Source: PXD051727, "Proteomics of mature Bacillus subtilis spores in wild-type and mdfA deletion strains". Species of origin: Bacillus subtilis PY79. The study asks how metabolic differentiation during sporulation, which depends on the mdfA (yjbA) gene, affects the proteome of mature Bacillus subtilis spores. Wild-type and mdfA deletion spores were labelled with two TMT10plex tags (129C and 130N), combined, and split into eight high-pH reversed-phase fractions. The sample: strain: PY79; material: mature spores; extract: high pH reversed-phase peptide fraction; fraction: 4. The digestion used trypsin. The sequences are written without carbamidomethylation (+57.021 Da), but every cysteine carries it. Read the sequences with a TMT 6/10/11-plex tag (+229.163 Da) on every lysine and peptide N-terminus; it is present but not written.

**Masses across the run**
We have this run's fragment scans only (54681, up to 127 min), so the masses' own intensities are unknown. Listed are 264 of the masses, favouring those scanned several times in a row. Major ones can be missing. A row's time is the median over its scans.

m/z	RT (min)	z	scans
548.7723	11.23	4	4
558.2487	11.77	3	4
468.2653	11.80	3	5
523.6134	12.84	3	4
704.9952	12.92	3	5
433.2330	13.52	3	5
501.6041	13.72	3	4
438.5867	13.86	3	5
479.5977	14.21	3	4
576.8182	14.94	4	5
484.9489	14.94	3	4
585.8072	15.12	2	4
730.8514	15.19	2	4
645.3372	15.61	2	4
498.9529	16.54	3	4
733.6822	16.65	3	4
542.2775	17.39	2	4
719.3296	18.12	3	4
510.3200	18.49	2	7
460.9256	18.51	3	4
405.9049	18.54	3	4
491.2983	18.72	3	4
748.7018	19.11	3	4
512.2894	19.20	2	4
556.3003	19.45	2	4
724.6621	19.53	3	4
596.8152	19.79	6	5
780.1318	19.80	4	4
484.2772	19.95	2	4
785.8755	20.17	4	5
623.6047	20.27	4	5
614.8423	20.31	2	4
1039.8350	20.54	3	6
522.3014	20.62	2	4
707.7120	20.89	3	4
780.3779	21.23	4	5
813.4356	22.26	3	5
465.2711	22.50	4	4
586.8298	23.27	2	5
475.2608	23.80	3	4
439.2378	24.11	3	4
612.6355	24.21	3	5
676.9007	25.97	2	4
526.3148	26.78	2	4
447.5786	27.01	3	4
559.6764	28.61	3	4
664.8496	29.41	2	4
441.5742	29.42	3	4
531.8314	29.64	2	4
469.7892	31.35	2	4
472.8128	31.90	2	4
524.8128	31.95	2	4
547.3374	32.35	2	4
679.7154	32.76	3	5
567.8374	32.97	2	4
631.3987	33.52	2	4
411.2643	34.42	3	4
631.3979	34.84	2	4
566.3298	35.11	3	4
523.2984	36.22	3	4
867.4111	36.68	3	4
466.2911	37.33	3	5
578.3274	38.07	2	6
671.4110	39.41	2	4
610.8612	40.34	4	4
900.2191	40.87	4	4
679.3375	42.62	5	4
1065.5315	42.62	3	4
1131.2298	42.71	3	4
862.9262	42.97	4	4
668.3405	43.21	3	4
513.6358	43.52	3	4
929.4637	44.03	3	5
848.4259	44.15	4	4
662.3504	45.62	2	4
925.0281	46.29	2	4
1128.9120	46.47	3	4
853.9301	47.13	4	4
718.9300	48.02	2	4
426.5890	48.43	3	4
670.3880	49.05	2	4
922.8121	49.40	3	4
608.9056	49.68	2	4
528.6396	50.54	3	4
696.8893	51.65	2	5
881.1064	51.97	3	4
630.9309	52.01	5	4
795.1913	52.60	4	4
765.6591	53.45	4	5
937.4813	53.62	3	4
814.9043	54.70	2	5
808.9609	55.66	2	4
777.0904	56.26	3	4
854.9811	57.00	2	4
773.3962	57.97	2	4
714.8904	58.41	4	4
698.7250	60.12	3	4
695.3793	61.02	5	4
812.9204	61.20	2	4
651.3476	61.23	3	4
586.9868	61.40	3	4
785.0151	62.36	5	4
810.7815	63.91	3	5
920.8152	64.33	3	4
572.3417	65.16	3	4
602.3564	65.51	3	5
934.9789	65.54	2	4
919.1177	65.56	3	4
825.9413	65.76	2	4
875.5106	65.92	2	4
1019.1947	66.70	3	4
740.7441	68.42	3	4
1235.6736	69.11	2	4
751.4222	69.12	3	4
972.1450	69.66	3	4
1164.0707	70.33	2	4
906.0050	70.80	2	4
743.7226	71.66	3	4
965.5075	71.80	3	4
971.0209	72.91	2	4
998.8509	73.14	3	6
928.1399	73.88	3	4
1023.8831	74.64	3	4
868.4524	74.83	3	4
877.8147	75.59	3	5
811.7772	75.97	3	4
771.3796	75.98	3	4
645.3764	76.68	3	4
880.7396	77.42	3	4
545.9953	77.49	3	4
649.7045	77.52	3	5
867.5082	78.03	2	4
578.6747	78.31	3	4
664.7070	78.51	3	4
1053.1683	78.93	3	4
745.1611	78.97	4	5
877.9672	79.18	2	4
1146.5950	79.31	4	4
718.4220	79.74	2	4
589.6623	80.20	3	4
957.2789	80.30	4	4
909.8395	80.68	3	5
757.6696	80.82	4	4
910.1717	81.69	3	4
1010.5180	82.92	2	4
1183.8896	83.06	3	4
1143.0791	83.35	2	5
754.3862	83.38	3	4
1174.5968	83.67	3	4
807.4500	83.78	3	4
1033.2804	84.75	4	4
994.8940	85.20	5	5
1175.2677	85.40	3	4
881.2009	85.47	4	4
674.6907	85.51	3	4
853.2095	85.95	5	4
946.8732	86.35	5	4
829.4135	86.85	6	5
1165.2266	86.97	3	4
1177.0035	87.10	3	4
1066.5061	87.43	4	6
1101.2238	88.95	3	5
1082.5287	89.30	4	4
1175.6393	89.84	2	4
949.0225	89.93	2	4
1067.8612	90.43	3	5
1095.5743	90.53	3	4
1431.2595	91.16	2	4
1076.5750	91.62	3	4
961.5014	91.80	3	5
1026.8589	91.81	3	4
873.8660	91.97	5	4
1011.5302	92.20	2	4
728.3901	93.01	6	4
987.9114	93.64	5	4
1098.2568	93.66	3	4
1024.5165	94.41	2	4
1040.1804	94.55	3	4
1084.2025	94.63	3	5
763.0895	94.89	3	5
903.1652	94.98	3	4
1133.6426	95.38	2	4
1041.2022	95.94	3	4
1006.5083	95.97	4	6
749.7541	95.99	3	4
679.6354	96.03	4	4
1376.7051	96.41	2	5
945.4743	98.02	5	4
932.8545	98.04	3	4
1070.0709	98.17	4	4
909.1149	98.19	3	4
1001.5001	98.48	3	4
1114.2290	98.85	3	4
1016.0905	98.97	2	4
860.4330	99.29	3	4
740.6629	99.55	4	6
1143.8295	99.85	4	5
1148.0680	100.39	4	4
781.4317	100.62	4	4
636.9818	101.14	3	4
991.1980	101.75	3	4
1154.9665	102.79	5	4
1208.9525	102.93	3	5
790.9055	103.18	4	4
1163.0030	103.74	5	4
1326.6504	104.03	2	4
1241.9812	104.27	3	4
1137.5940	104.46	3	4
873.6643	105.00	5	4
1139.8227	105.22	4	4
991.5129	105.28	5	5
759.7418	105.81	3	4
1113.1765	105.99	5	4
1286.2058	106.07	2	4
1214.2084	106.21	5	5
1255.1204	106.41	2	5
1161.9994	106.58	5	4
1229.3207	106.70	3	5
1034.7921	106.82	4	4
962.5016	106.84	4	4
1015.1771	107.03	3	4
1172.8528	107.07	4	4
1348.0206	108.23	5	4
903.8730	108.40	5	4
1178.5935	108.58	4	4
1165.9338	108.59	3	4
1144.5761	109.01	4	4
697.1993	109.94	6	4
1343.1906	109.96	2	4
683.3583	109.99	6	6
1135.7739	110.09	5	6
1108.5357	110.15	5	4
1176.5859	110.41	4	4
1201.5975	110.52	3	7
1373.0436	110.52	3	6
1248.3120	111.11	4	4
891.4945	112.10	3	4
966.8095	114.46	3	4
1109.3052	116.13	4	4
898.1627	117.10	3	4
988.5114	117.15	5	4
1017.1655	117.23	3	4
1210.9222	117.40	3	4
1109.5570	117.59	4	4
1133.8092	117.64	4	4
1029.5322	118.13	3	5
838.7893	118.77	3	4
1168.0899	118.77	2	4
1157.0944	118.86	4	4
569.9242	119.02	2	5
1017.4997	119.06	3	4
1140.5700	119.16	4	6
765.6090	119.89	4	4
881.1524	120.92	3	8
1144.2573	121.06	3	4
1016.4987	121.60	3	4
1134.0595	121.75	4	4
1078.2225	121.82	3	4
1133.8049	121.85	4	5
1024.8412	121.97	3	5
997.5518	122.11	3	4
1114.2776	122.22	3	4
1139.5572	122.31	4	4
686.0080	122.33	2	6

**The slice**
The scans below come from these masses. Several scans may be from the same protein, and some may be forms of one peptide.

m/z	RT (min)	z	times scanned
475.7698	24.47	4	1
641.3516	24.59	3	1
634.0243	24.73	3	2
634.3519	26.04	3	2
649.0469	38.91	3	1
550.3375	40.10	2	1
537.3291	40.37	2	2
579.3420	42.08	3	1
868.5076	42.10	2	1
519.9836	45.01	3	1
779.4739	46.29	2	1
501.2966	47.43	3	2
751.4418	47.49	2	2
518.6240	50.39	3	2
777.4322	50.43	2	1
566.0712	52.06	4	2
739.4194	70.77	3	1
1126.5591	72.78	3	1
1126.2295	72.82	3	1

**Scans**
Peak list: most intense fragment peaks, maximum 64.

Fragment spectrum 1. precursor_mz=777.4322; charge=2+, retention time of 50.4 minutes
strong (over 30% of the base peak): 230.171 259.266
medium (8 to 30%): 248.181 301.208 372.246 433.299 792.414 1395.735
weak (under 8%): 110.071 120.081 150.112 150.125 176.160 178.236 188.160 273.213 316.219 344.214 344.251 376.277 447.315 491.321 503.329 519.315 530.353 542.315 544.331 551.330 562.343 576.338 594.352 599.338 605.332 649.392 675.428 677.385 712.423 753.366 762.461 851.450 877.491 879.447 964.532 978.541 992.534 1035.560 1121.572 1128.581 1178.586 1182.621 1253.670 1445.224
Peak labels:
376.277,y1
433.299,y2
562.343,y3
675.428,y4
762.461,y5
877.491,y6
978.541,y7
1035.560,y8
1182.621,y9
1253.670,y10
301.208,b1
372.246,b2
519.315,b3
576.338,b4
677.385,b5
792.414,b6
879.447,b7
992.534,b8
1121.572,b9
1178.586,b10
544.331,y3-H2O
273.213,a1
344.251,a2
491.321,a3
649.392,a5
851.450,a7
964.532,a8
120.081,F immonium
230.171,tag ion
Putative peptide: AAFGTDSLEGK (0.99)

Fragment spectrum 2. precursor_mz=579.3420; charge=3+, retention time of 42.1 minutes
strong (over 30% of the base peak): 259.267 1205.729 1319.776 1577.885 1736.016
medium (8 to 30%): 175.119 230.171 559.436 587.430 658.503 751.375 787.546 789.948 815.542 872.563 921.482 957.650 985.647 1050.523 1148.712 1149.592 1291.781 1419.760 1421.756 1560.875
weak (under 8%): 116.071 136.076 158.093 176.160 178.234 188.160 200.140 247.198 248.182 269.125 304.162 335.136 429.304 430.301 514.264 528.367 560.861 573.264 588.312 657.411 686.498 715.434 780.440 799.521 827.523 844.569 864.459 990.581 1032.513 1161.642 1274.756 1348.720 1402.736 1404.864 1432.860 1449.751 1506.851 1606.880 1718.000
Peak labels:
175.119,y1
304.162,y2
588.312,y5
751.375,y6
864.459,y7
921.482,y8
1050.523,y9
1149.592,y10
587.430,b1
686.498,b2
815.542,b3
872.563,b4
985.647,b5
1148.712,b6
1205.729,b7
1319.776,b8
1432.860,b9
158.093,y1-NH3
514.264,y4-NH3
1032.513,y9-H2O
559.436,a1
658.503,a2
787.546,a3
844.569,a4
957.650,a5
1291.781,a8
1404.864,a9
1736.016,precursor
335.136,int. YGN
136.076,Y immonium
230.171,tag ion
Putative peptide: KVEGIYGNIER (0.99)

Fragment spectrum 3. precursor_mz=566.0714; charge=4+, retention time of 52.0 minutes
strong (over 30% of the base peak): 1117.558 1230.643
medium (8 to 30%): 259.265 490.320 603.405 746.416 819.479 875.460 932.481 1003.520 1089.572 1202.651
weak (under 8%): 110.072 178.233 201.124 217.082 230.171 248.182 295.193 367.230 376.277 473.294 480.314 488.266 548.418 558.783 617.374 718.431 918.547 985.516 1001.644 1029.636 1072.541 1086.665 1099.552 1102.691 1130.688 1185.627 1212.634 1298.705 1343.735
Peak labels:
376.277,y1
490.320,y2
603.405,y3
718.431,y4
819.479,y5
918.547,y6
367.230,b1
480.314,b2
617.374,b3
746.416,b4
875.460,b5
932.481,b6
1003.520,b7
1117.558,b8
1230.643,b9
1343.735,b10
473.294,y2-NH3
985.516,b7-H2O
1099.552,b8-H2O
1212.634,b9-H2O
1089.572,a8
1202.651,a9
201.124,int. VT
217.082,int. TD
110.072,H immonium
230.171,tag ion
Putative peptide: HLHEEGANLIVTDINK (0.99)

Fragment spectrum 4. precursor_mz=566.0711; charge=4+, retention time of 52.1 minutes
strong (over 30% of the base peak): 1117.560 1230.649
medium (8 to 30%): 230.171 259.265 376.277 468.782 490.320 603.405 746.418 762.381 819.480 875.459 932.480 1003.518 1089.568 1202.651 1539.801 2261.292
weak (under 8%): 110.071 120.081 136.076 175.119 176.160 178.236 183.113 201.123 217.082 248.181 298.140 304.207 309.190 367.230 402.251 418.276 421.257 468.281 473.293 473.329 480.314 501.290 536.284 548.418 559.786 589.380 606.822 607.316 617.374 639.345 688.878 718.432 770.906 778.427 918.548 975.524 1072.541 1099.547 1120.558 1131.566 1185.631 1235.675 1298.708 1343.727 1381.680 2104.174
Same precursor as scan 3 and at about the same time. Recurring here: scan 3's b9, b10, y1, y2, y3, y4, y5 and y6.
Peak labels:
376.277,y1
490.320,y2
603.405,y3
718.432,y4
819.480,y5
918.548,y6
367.230,b1
480.314,b2
617.374,b3
309.190,b3^2+
746.418,b4
875.459,b5
932.480,b6
1003.518,b7
1117.560,b8
1230.649,b9
1343.727,b10
473.293,y2-NH3
1099.547,b8-H2O
606.822,b9-H2O^2+
607.316,b9-NH3^2+
589.380,a3
975.524,a7
1089.568,a8
1202.651,a9
183.113,int. VT-H2O
201.123,int. VT
217.082,int. TD
110.071,H immonium
230.171,tag ion
Putative peptide: HLHEEGANLIVTDINK (0.99)

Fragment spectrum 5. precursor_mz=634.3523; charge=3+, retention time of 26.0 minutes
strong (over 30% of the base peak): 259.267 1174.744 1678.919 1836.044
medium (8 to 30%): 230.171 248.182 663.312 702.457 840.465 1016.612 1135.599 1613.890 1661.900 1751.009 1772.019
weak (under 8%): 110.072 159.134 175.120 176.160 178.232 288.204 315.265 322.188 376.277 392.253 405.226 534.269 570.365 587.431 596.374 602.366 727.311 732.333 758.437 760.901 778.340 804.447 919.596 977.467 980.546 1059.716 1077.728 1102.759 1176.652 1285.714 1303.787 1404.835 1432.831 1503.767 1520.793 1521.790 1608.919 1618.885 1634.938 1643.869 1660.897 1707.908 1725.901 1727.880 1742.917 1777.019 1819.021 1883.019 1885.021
Peak labels:
175.120,y1
322.188,y2
727.311,y5
587.431,b1
702.457,b2
1059.716,b3
1174.744,b4
1303.787,b5
1432.831,b6
405.226,y3-CH4SO
534.269,y4-CH4SO
663.312,y5-CH4SO
778.340,y6-CH4SO
1135.599,y7-CH4SO
1404.835,a6
230.171,tag ion
Putative peptide: KDKN[+0.9840]EEM[+15.9949]FR (0.90)

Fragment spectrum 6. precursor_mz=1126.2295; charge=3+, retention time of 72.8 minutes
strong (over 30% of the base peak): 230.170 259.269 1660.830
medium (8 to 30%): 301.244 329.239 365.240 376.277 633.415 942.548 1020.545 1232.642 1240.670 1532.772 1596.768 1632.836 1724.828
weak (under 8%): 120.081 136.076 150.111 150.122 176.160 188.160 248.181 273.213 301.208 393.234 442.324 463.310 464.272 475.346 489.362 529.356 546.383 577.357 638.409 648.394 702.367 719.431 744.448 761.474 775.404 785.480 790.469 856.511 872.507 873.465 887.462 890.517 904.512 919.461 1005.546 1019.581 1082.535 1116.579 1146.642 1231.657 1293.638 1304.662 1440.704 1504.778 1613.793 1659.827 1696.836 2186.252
Peak labels:
376.277,y1
489.362,y2
546.383,y3
633.415,y4
761.474,y5
890.517,y6
1005.546,y7
1293.638,y9
1440.704,y10
393.234,b1
1304.662,b6
1596.768,b8
1724.828,b9
919.461,b10^2+
529.356,y3-NH3
744.448,y5-NH3
872.507,y6-H2O
1116.579,y8-NH3
1240.670,b6-CH4SO
1532.772,b8-CH4SO
1660.830,b9-CH4SO
365.240,a1
1696.836,a9
120.081,F immonium
136.076,Y immonium
230.170,tag ion
Putative peptide: YM[+15.9949]EKYDYEQLVFCQDEQSGLK (0.99)

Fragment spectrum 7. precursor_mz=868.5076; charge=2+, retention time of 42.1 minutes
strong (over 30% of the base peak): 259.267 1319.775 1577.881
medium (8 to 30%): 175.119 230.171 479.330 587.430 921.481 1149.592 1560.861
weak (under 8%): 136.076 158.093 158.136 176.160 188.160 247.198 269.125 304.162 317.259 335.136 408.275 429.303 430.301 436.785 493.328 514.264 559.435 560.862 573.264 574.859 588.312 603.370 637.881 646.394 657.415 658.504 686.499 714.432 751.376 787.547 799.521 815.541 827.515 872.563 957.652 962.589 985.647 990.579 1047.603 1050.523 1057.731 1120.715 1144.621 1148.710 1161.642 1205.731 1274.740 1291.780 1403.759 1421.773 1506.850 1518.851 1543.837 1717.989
Same neutral mass as scan 2, at another charge and at about the same time. The peaks in common include that scan's b8, y1, y2, y5, y6, y8, y9 and y10.
Peak labels:
175.119,y1
304.162,y2
588.312,y5
751.376,y6
921.481,y8
1050.523,y9
1149.592,y10
587.430,b1
686.499,b2
815.541,b3
872.563,b4
985.647,b5
493.328,b5^2+
1148.710,b6
574.859,b6^2+
1205.731,b7
603.370,b7^2+
1319.775,b8
158.093,y1-NH3
514.264,y4-NH3
559.435,a1
658.504,a2
787.547,a3
957.652,a5
1120.715,a6
1291.780,a8
335.136,int. YGN
136.076,Y immonium
230.171,tag ion
Putative peptide: KVEGIYGNIER (0.99)

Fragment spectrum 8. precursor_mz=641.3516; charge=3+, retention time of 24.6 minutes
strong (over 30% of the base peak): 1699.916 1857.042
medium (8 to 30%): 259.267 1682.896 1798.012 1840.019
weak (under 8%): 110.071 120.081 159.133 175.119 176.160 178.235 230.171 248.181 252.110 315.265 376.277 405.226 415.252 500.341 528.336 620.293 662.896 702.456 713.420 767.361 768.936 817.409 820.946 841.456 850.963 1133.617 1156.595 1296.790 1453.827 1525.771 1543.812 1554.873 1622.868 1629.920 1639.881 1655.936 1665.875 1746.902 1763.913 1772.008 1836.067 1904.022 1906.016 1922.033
Peak labels:
175.119,y1
702.456,b2
662.896,b5^2+
1453.827,b6
405.226,y3-CH4SO
1156.595,y7-CH4SO
1922.033,precursor
120.081,F immonium
230.171,tag ion
Putative peptide: KDKNEEM[+15.9949]FR with a sodium ion in place of a proton (+21.982 Da); the site is not settled (0.40); another sequence or form (0.60)

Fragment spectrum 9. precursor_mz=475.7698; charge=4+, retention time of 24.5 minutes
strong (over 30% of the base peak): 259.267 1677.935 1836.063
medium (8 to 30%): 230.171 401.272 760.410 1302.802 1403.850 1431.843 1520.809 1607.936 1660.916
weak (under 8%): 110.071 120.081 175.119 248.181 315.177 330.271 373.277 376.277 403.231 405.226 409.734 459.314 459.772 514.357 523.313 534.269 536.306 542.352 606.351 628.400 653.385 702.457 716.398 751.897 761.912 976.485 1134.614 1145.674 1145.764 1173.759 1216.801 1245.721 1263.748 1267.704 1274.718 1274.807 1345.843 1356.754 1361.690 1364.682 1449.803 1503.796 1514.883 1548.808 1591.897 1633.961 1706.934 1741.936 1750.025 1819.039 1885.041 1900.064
Compared with scan 5, the neutral mass is about 0.98 Da lighter. Recurring here: scan 5's b2 and y1. Moved by the same mass: that scan's b4 to 1173.759, b5 to 1302.802, b6 to 1431.843.
Peak labels:
175.119,y1
702.457,b2
1173.759,b4
1302.802,b5
1431.843,b6
405.226,y3-CH4SO
534.269,y4-CH4SO
1134.614,y7-CH4SO
1514.883,b7-CH4SO
1145.764,a4
1274.807,a5
1403.850,a6
459.772,precursor-CH4SO^4+
1900.064,precursor
120.081,F immonium
230.171,tag ion
Putative peptide: KDKNEEM[+15.9949]FR (0.90)

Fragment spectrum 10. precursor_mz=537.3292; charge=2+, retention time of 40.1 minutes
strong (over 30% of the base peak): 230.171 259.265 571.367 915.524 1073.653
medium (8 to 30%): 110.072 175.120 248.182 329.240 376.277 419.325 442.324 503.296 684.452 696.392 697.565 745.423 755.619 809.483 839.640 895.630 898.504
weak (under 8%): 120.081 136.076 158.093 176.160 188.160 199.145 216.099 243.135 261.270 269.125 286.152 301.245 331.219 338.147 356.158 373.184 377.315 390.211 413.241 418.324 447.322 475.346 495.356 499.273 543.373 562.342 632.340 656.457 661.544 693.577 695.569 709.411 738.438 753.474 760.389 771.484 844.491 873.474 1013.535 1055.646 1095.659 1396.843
Peak labels:
175.120,y1
390.211,y3
503.296,y4
632.340,y5
745.423,y6
329.240,b1
442.324,b2
571.367,b3
684.452,b4
771.484,b5
158.093,y1-NH3
286.152,y2-NH3
373.184,y3-NH3
753.474,b5-H2O
301.245,a1
543.373,a3
656.457,a4
1073.653,precursor
230.171,tag ion
Putative peptide: VLEISQR (0.99)

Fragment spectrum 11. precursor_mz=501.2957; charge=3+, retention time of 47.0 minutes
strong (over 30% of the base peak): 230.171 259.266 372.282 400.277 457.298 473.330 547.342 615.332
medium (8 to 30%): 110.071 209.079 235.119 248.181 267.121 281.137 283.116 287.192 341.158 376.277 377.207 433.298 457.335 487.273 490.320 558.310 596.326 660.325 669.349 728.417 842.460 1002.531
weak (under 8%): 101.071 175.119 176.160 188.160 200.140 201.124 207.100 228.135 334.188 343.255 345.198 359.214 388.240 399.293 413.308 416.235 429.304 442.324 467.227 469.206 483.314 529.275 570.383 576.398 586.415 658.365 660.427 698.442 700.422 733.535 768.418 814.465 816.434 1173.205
Peak labels:
376.277,y1
433.298,y2
490.320,y3
547.342,y4
660.427,y5
345.198,b1
416.235,b2
487.273,b3
558.310,b4
615.332,b5
728.417,b6
842.460,b7
388.240,a2
700.422,a6
814.465,a7
228.135,int. LGG
230.171,tag ion
Putative peptide: N[+0.9840]AAAGLNLGGGK (0.99)

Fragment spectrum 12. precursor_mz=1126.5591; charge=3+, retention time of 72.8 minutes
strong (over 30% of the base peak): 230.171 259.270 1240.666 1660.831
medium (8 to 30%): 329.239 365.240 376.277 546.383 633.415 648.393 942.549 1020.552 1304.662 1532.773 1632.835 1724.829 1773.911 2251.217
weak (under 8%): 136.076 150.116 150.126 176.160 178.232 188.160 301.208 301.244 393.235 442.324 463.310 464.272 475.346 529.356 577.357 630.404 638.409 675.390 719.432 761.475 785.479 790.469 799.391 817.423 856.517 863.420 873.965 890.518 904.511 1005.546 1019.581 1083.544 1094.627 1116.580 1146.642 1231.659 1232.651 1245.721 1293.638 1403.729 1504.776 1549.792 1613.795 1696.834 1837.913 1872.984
Peak labels:
376.277,y1
546.383,y3
633.415,y4
761.475,y5
890.518,y6
1005.546,y7
1293.638,y9
393.235,b1
1304.662,b6
1724.829,b9
1837.913,b10
529.356,y3-NH3
1116.580,y8-NH3
1240.666,b6-CH4SO
1403.729,b7-CH4SO
1532.773,b8-CH4SO
1660.831,b9-CH4SO
1773.911,b10-CH4SO
1872.984,b11-CH4SO
365.240,a1
1696.834,a9
136.076,Y immonium
230.171,tag ion
Putative peptide: YM[+15.9949]EKYDYEQLVFCQDEQSGLK with an M+1 precursor (0.98)

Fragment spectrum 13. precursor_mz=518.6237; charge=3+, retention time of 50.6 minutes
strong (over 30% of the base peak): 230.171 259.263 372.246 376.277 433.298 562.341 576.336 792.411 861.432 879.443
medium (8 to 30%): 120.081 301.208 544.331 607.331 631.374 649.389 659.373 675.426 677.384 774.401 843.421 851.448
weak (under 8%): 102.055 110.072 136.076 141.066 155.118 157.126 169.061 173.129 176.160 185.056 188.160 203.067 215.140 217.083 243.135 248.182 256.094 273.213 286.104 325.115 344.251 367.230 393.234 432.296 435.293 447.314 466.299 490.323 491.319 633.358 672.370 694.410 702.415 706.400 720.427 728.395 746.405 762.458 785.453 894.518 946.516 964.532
Same neutral mass as scan 1, in a different charge state and at about the same time. The peaks in common include that scan's b5, b6, b7, y1, y2, y3, y4 and y5.
Peak labels:
376.277,y1
433.298,y2
562.341,y3
675.426,y4
762.458,y5
301.208,b1
372.246,b2
576.336,b4
677.384,b5
792.411,b6
879.443,b7
544.331,y3-H2O
659.373,b5-H2O
774.401,b6-H2O
861.432,b7-H2O
273.213,a1
344.251,a2
491.319,a3
649.389,a5
851.448,a7
185.056,int. DS-H2O
203.067,int. DS
215.140,int. LE-CO
217.083,int. TD
243.135,int. LE
102.055,E immonium
120.081,F immonium
230.171,tag ion
Putative peptide: AAFGTDSLEGK (0.99)

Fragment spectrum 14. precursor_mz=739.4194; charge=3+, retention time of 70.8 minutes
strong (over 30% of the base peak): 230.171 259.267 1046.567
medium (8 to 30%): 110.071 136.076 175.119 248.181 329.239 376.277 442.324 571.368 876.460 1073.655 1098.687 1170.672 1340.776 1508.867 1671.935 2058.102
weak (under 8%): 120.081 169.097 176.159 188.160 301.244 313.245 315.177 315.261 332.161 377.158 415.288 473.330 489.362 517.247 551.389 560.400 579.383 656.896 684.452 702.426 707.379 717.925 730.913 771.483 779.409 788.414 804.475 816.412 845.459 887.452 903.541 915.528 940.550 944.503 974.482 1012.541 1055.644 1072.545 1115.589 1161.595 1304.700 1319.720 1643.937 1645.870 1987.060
Compared with scan 10, the neutral mass is about 1142.59 Da heavier. The peaks in common include that scan's b1, b2, b3, b4, b5 and y1. Moved by the same mass: that scan's y4 to 1645.870 (y15 here).
Peak labels:
175.119,y1
779.409,y7
876.460,y8
1046.567,y10
1161.595,y11
1645.870,y15
944.503,y17^2+
329.239,b1
442.324,b2
571.368,b3
684.452,b4
771.483,b5
1055.644,b7
1170.672,b8
1340.776,b10
1508.867,b12
1671.935,b13
301.244,a1
1643.937,a13
332.161,int. PAY
136.076,Y immonium
230.171,tag ion
Putative peptide: VLEISQRDGIPAYLAADR (0.90)

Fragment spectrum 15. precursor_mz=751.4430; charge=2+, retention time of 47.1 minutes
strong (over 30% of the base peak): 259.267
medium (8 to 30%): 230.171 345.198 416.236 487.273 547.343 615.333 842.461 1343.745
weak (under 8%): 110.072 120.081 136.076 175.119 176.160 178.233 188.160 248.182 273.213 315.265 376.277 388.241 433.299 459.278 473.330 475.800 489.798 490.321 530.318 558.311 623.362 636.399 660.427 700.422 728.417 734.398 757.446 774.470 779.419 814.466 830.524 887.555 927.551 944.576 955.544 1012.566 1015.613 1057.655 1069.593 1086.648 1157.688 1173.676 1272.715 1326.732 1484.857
Same neutral mass as scan 11, at another charge and at about the same time. Shared peaks include that scan's b5, b6, b7, y1, y2, y3, y4 and y5.
Peak labels:
376.277,y1
433.299,y2
490.321,y3
547.343,y4
660.427,y5
774.470,y6
887.555,y7
944.576,y8
1015.613,y9
1086.648,y10
1157.688,y11
345.198,b1
416.236,b2
487.273,b3
558.311,b4
615.333,b5
728.417,b6
842.461,b7
955.544,b8
1012.566,b9
1069.593,b10
530.318,y4-NH3
757.446,y6-NH3
927.551,y8-NH3
388.241,a2
459.278,a3
700.422,a6
814.466,a7
230.171,tag ion
Putative peptide: N[+0.9840]AAAGLNLGGGK (0.99)

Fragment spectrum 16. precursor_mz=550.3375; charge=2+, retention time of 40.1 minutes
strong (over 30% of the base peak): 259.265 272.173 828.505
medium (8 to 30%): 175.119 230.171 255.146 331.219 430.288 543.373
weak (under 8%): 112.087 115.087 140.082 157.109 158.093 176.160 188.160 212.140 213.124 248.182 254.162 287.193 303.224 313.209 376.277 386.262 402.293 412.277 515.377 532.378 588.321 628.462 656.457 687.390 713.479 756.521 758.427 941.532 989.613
Peak labels:
175.119,y1
272.173,y2
331.219,b1
430.288,b2
543.373,b3
656.457,b4
713.479,b5
828.505,b6
157.109,y1-H2O
158.093,y1-NH3
254.162,y2-H2O
255.146,y2-NH3
412.277,b2-H2O
303.224,a1
402.293,a2
515.377,a3
628.462,a4
112.087,R-NH3 immonium
230.171,tag ion
Putative peptide: TVIIGDPR (0.99)

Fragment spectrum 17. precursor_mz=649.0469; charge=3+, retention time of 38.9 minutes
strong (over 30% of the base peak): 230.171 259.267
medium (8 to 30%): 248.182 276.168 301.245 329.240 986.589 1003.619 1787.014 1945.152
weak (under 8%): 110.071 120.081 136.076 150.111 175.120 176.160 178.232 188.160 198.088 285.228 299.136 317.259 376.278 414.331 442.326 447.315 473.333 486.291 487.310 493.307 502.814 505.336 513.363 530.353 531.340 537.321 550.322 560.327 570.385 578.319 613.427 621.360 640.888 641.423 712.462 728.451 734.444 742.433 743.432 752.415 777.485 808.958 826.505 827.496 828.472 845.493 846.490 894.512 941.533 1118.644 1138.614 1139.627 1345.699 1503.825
Peak labels:
175.120,y1
276.168,y2
1003.619,y6
1118.644,y7
329.240,b1
442.326,b2
513.363,b3
570.385,b4
641.423,b5
712.462,b6
826.505,b7
941.533,b8
986.589,y6-NH3
493.307,y6-H2O^2+
301.245,a1
414.331,a2
613.427,a5
728.451,int. QLKE
230.171,tag ion
Putative peptide: VIAGAANN[+0.9840]QLKETR with an M+1 precursor (0.90)

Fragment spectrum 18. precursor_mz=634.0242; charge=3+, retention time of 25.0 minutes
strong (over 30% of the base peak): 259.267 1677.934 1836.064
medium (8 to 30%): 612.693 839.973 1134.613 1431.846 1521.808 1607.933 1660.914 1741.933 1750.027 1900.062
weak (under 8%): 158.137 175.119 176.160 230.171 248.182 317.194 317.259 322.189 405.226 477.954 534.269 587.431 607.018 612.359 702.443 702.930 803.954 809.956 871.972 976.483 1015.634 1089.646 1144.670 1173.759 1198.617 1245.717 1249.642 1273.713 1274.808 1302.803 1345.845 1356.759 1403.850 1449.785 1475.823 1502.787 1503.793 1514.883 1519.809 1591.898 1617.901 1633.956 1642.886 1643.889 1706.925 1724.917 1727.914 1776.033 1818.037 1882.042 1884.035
The same neutral mass as scan 9, at another charge. Shared peaks include that scan's b4, b5, b6 and y1.
Peak labels:
175.119,y1
322.189,y2
1198.617,y7
587.431,b1
1173.759,b4
1302.803,b5
1431.846,b6
405.226,y3-CH4SO
534.269,y4-CH4SO
1134.613,y7-CH4SO
1249.642,y8-CH4SO
1514.883,b7-CH4SO
1274.808,a5
1403.850,a6
612.693,precursor-CH4SO^3+
1900.062,precursor
230.171,tag ion
Putative peptide: KDKNEEM[+15.9949]FR (0.90)

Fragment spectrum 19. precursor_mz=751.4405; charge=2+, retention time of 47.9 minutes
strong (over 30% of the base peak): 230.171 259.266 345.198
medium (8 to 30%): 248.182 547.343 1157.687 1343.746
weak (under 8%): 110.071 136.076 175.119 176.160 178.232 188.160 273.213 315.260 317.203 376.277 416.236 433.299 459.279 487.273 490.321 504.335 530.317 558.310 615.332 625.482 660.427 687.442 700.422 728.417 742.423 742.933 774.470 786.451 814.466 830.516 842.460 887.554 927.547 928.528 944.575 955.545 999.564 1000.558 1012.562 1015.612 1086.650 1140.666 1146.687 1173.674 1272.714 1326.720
Same neutral mass as scan 11, in a different charge state. The peaks in common include that scan's b5, b6, b7, y1, y2, y3, y4 and y5.
Peak labels:
376.277,y1
433.299,y2
490.321,y3
547.343,y4
660.427,y5
774.470,y6
887.554,y7
944.575,y8
1015.612,y9
1086.650,y10
1157.687,y11
345.198,b1
416.236,b2
487.273,b3
558.310,b4
615.332,b5
728.417,b6
842.460,b7
955.545,b8
1012.562,b9
530.317,y4-NH3
927.547,y8-NH3
1140.666,y11-NH3
317.203,a1
459.279,a3
700.422,a6
814.466,a7
742.933,precursor-NH3^2+
230.171,tag ion
Putative peptide: N[+0.9840]AAAGLNLGGGK (0.99)

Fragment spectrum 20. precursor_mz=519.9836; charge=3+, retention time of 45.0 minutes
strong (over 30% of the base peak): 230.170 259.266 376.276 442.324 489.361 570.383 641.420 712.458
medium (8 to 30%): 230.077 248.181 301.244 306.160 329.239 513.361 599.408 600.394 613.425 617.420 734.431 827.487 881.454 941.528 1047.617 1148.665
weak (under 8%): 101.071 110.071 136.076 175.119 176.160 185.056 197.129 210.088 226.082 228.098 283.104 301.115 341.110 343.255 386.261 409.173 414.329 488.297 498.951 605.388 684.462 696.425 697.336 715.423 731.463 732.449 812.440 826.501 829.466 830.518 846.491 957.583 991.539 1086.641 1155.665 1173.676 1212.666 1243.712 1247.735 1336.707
Peak labels:
376.276,y1
489.361,y2
617.420,y3
732.449,y4
846.491,y5
329.239,b1
442.324,b2
513.361,b3
570.383,b4
641.420,b5
712.458,b6
826.501,b7
941.528,b8
599.408,y3-H2O
600.394,y3-NH3
715.423,y4-NH3
829.466,y5-NH3
301.244,a1
414.329,a2
613.425,a5
684.462,a6
230.077,int. NN[+0.9840]
301.115,int. ANN[+0.9840]
101.071,Q immonium
230.170,tag ion
Putative peptide: VIAGAANN[+0.9840]QLK (0.95)

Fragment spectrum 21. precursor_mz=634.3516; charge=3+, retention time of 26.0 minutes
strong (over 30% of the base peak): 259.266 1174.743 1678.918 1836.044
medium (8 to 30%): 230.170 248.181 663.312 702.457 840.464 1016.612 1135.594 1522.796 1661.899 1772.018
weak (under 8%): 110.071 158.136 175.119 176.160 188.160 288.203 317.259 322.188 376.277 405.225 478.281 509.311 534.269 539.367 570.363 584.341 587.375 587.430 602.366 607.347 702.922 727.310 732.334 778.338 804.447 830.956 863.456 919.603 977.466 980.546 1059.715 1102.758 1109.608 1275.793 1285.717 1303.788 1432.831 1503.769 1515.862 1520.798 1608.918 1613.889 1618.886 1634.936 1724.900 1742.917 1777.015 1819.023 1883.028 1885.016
Same precursor as scan 5 and at about the same time. Shared peaks include scan 5's b2, b3, b4, b5, b6, y1, y2 and y5.
Peak labels:
175.119,y1
322.188,y2
727.310,y5
587.430,b1
702.457,b2
1059.715,b3
1174.743,b4
1303.788,b5
1432.831,b6
405.225,y3-CH4SO
534.269,y4-CH4SO
663.312,y5-CH4SO
778.338,y6-CH4SO
1135.594,y7-CH4SO
1515.862,b7-CH4SO
1275.793,a5
230.170,tag ion
Putative peptide: KDKN[+0.9840]EEM[+15.9949]FR (0.90)

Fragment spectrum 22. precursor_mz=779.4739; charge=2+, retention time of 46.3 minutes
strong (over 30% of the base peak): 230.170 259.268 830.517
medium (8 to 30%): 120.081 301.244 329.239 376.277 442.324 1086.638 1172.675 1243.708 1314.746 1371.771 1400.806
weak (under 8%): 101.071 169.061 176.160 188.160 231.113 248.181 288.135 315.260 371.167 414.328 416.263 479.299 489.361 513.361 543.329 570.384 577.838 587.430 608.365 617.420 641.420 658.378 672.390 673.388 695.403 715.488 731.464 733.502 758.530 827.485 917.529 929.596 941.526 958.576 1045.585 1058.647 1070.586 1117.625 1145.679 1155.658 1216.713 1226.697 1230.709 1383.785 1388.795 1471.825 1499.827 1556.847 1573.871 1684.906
The same neutral mass as scan 20, at another charge. A modification may sit on another residue here, which would move the fragments between the two sites. Recurring here: that scan's b2, b3, b4, b5, b8, y1, y2 and y3.
Peak labels:
376.277,y1
489.361,y2
617.420,y3
731.464,y4
917.529,y6
1045.585,y8
329.239,b1
442.324,b2
513.361,b3
570.384,b4
641.420,b5
827.485,b7
941.526,b8
301.244,a1
414.328,a2
101.071,Q immonium
230.170,tag ion
Putative peptide: VIAGAAN[+0.9840]NQLK (0.95)

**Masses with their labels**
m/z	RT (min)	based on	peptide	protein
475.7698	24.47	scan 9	KDKNEEM[+15.9949]FR	yqiT
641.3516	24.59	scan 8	KDKNEEM[+15.9949]FR plus a sodium ion in place of a proton (+21.982 Da), site not determined (only a guess)	yqiT, if the peptide is right
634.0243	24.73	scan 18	KDKNEEM[+15.9949]FR	yqiT
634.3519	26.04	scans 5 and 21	KDKN[+0.9840]EEM[+15.9949]FR	yqiT
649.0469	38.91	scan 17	VIAGAANN[+0.9840]QLKETR with an M+1 precursor	yqiT
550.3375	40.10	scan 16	TVIIGDPR	yqiT
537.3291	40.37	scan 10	VLEISQR	yqiT
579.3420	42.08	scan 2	KVEGIYGNIER	yqiT
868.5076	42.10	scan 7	KVEGIYGNIER	yqiT
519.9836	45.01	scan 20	VIAGAANN[+0.9840]QLK	yqiT
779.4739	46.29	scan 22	VIAGAAN[+0.9840]NQLK	yqiT
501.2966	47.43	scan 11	N[+0.9840]AAAGLNLGGGK	yqiT
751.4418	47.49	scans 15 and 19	N[+0.9840]AAAGLNLGGGK	yqiT
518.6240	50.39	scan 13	AAFGTDSLEGK	yqiT
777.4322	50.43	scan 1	AAFGTDSLEGK	yqiT
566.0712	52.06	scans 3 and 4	HLHEEGANLIVTDINK	yqiT
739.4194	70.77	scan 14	VLEISQRDGIPAYLAADR	yqiT
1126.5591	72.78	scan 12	YM[+15.9949]EKYDYEQLVFCQDEQSGLK with an M+1 precursor	yqiT
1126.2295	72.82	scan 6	YM[+15.9949]EKYDYEQLVFCQDEQSGLK	yqiT

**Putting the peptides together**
- Scans 1, 2, 3, 4, 5, 6, 7, 9, 10, 11, 12, 13, 14, 15, 16, 17, 18, 19, 20, 21 and 22: 11 peptides of Leucine dehydrogenase (yqiT, P54531). These scans cover residues 6-26, 69-97, 164-174, 191-206, 255-268 and 309-337 of its 364 residues. Scan 8 may belong here too.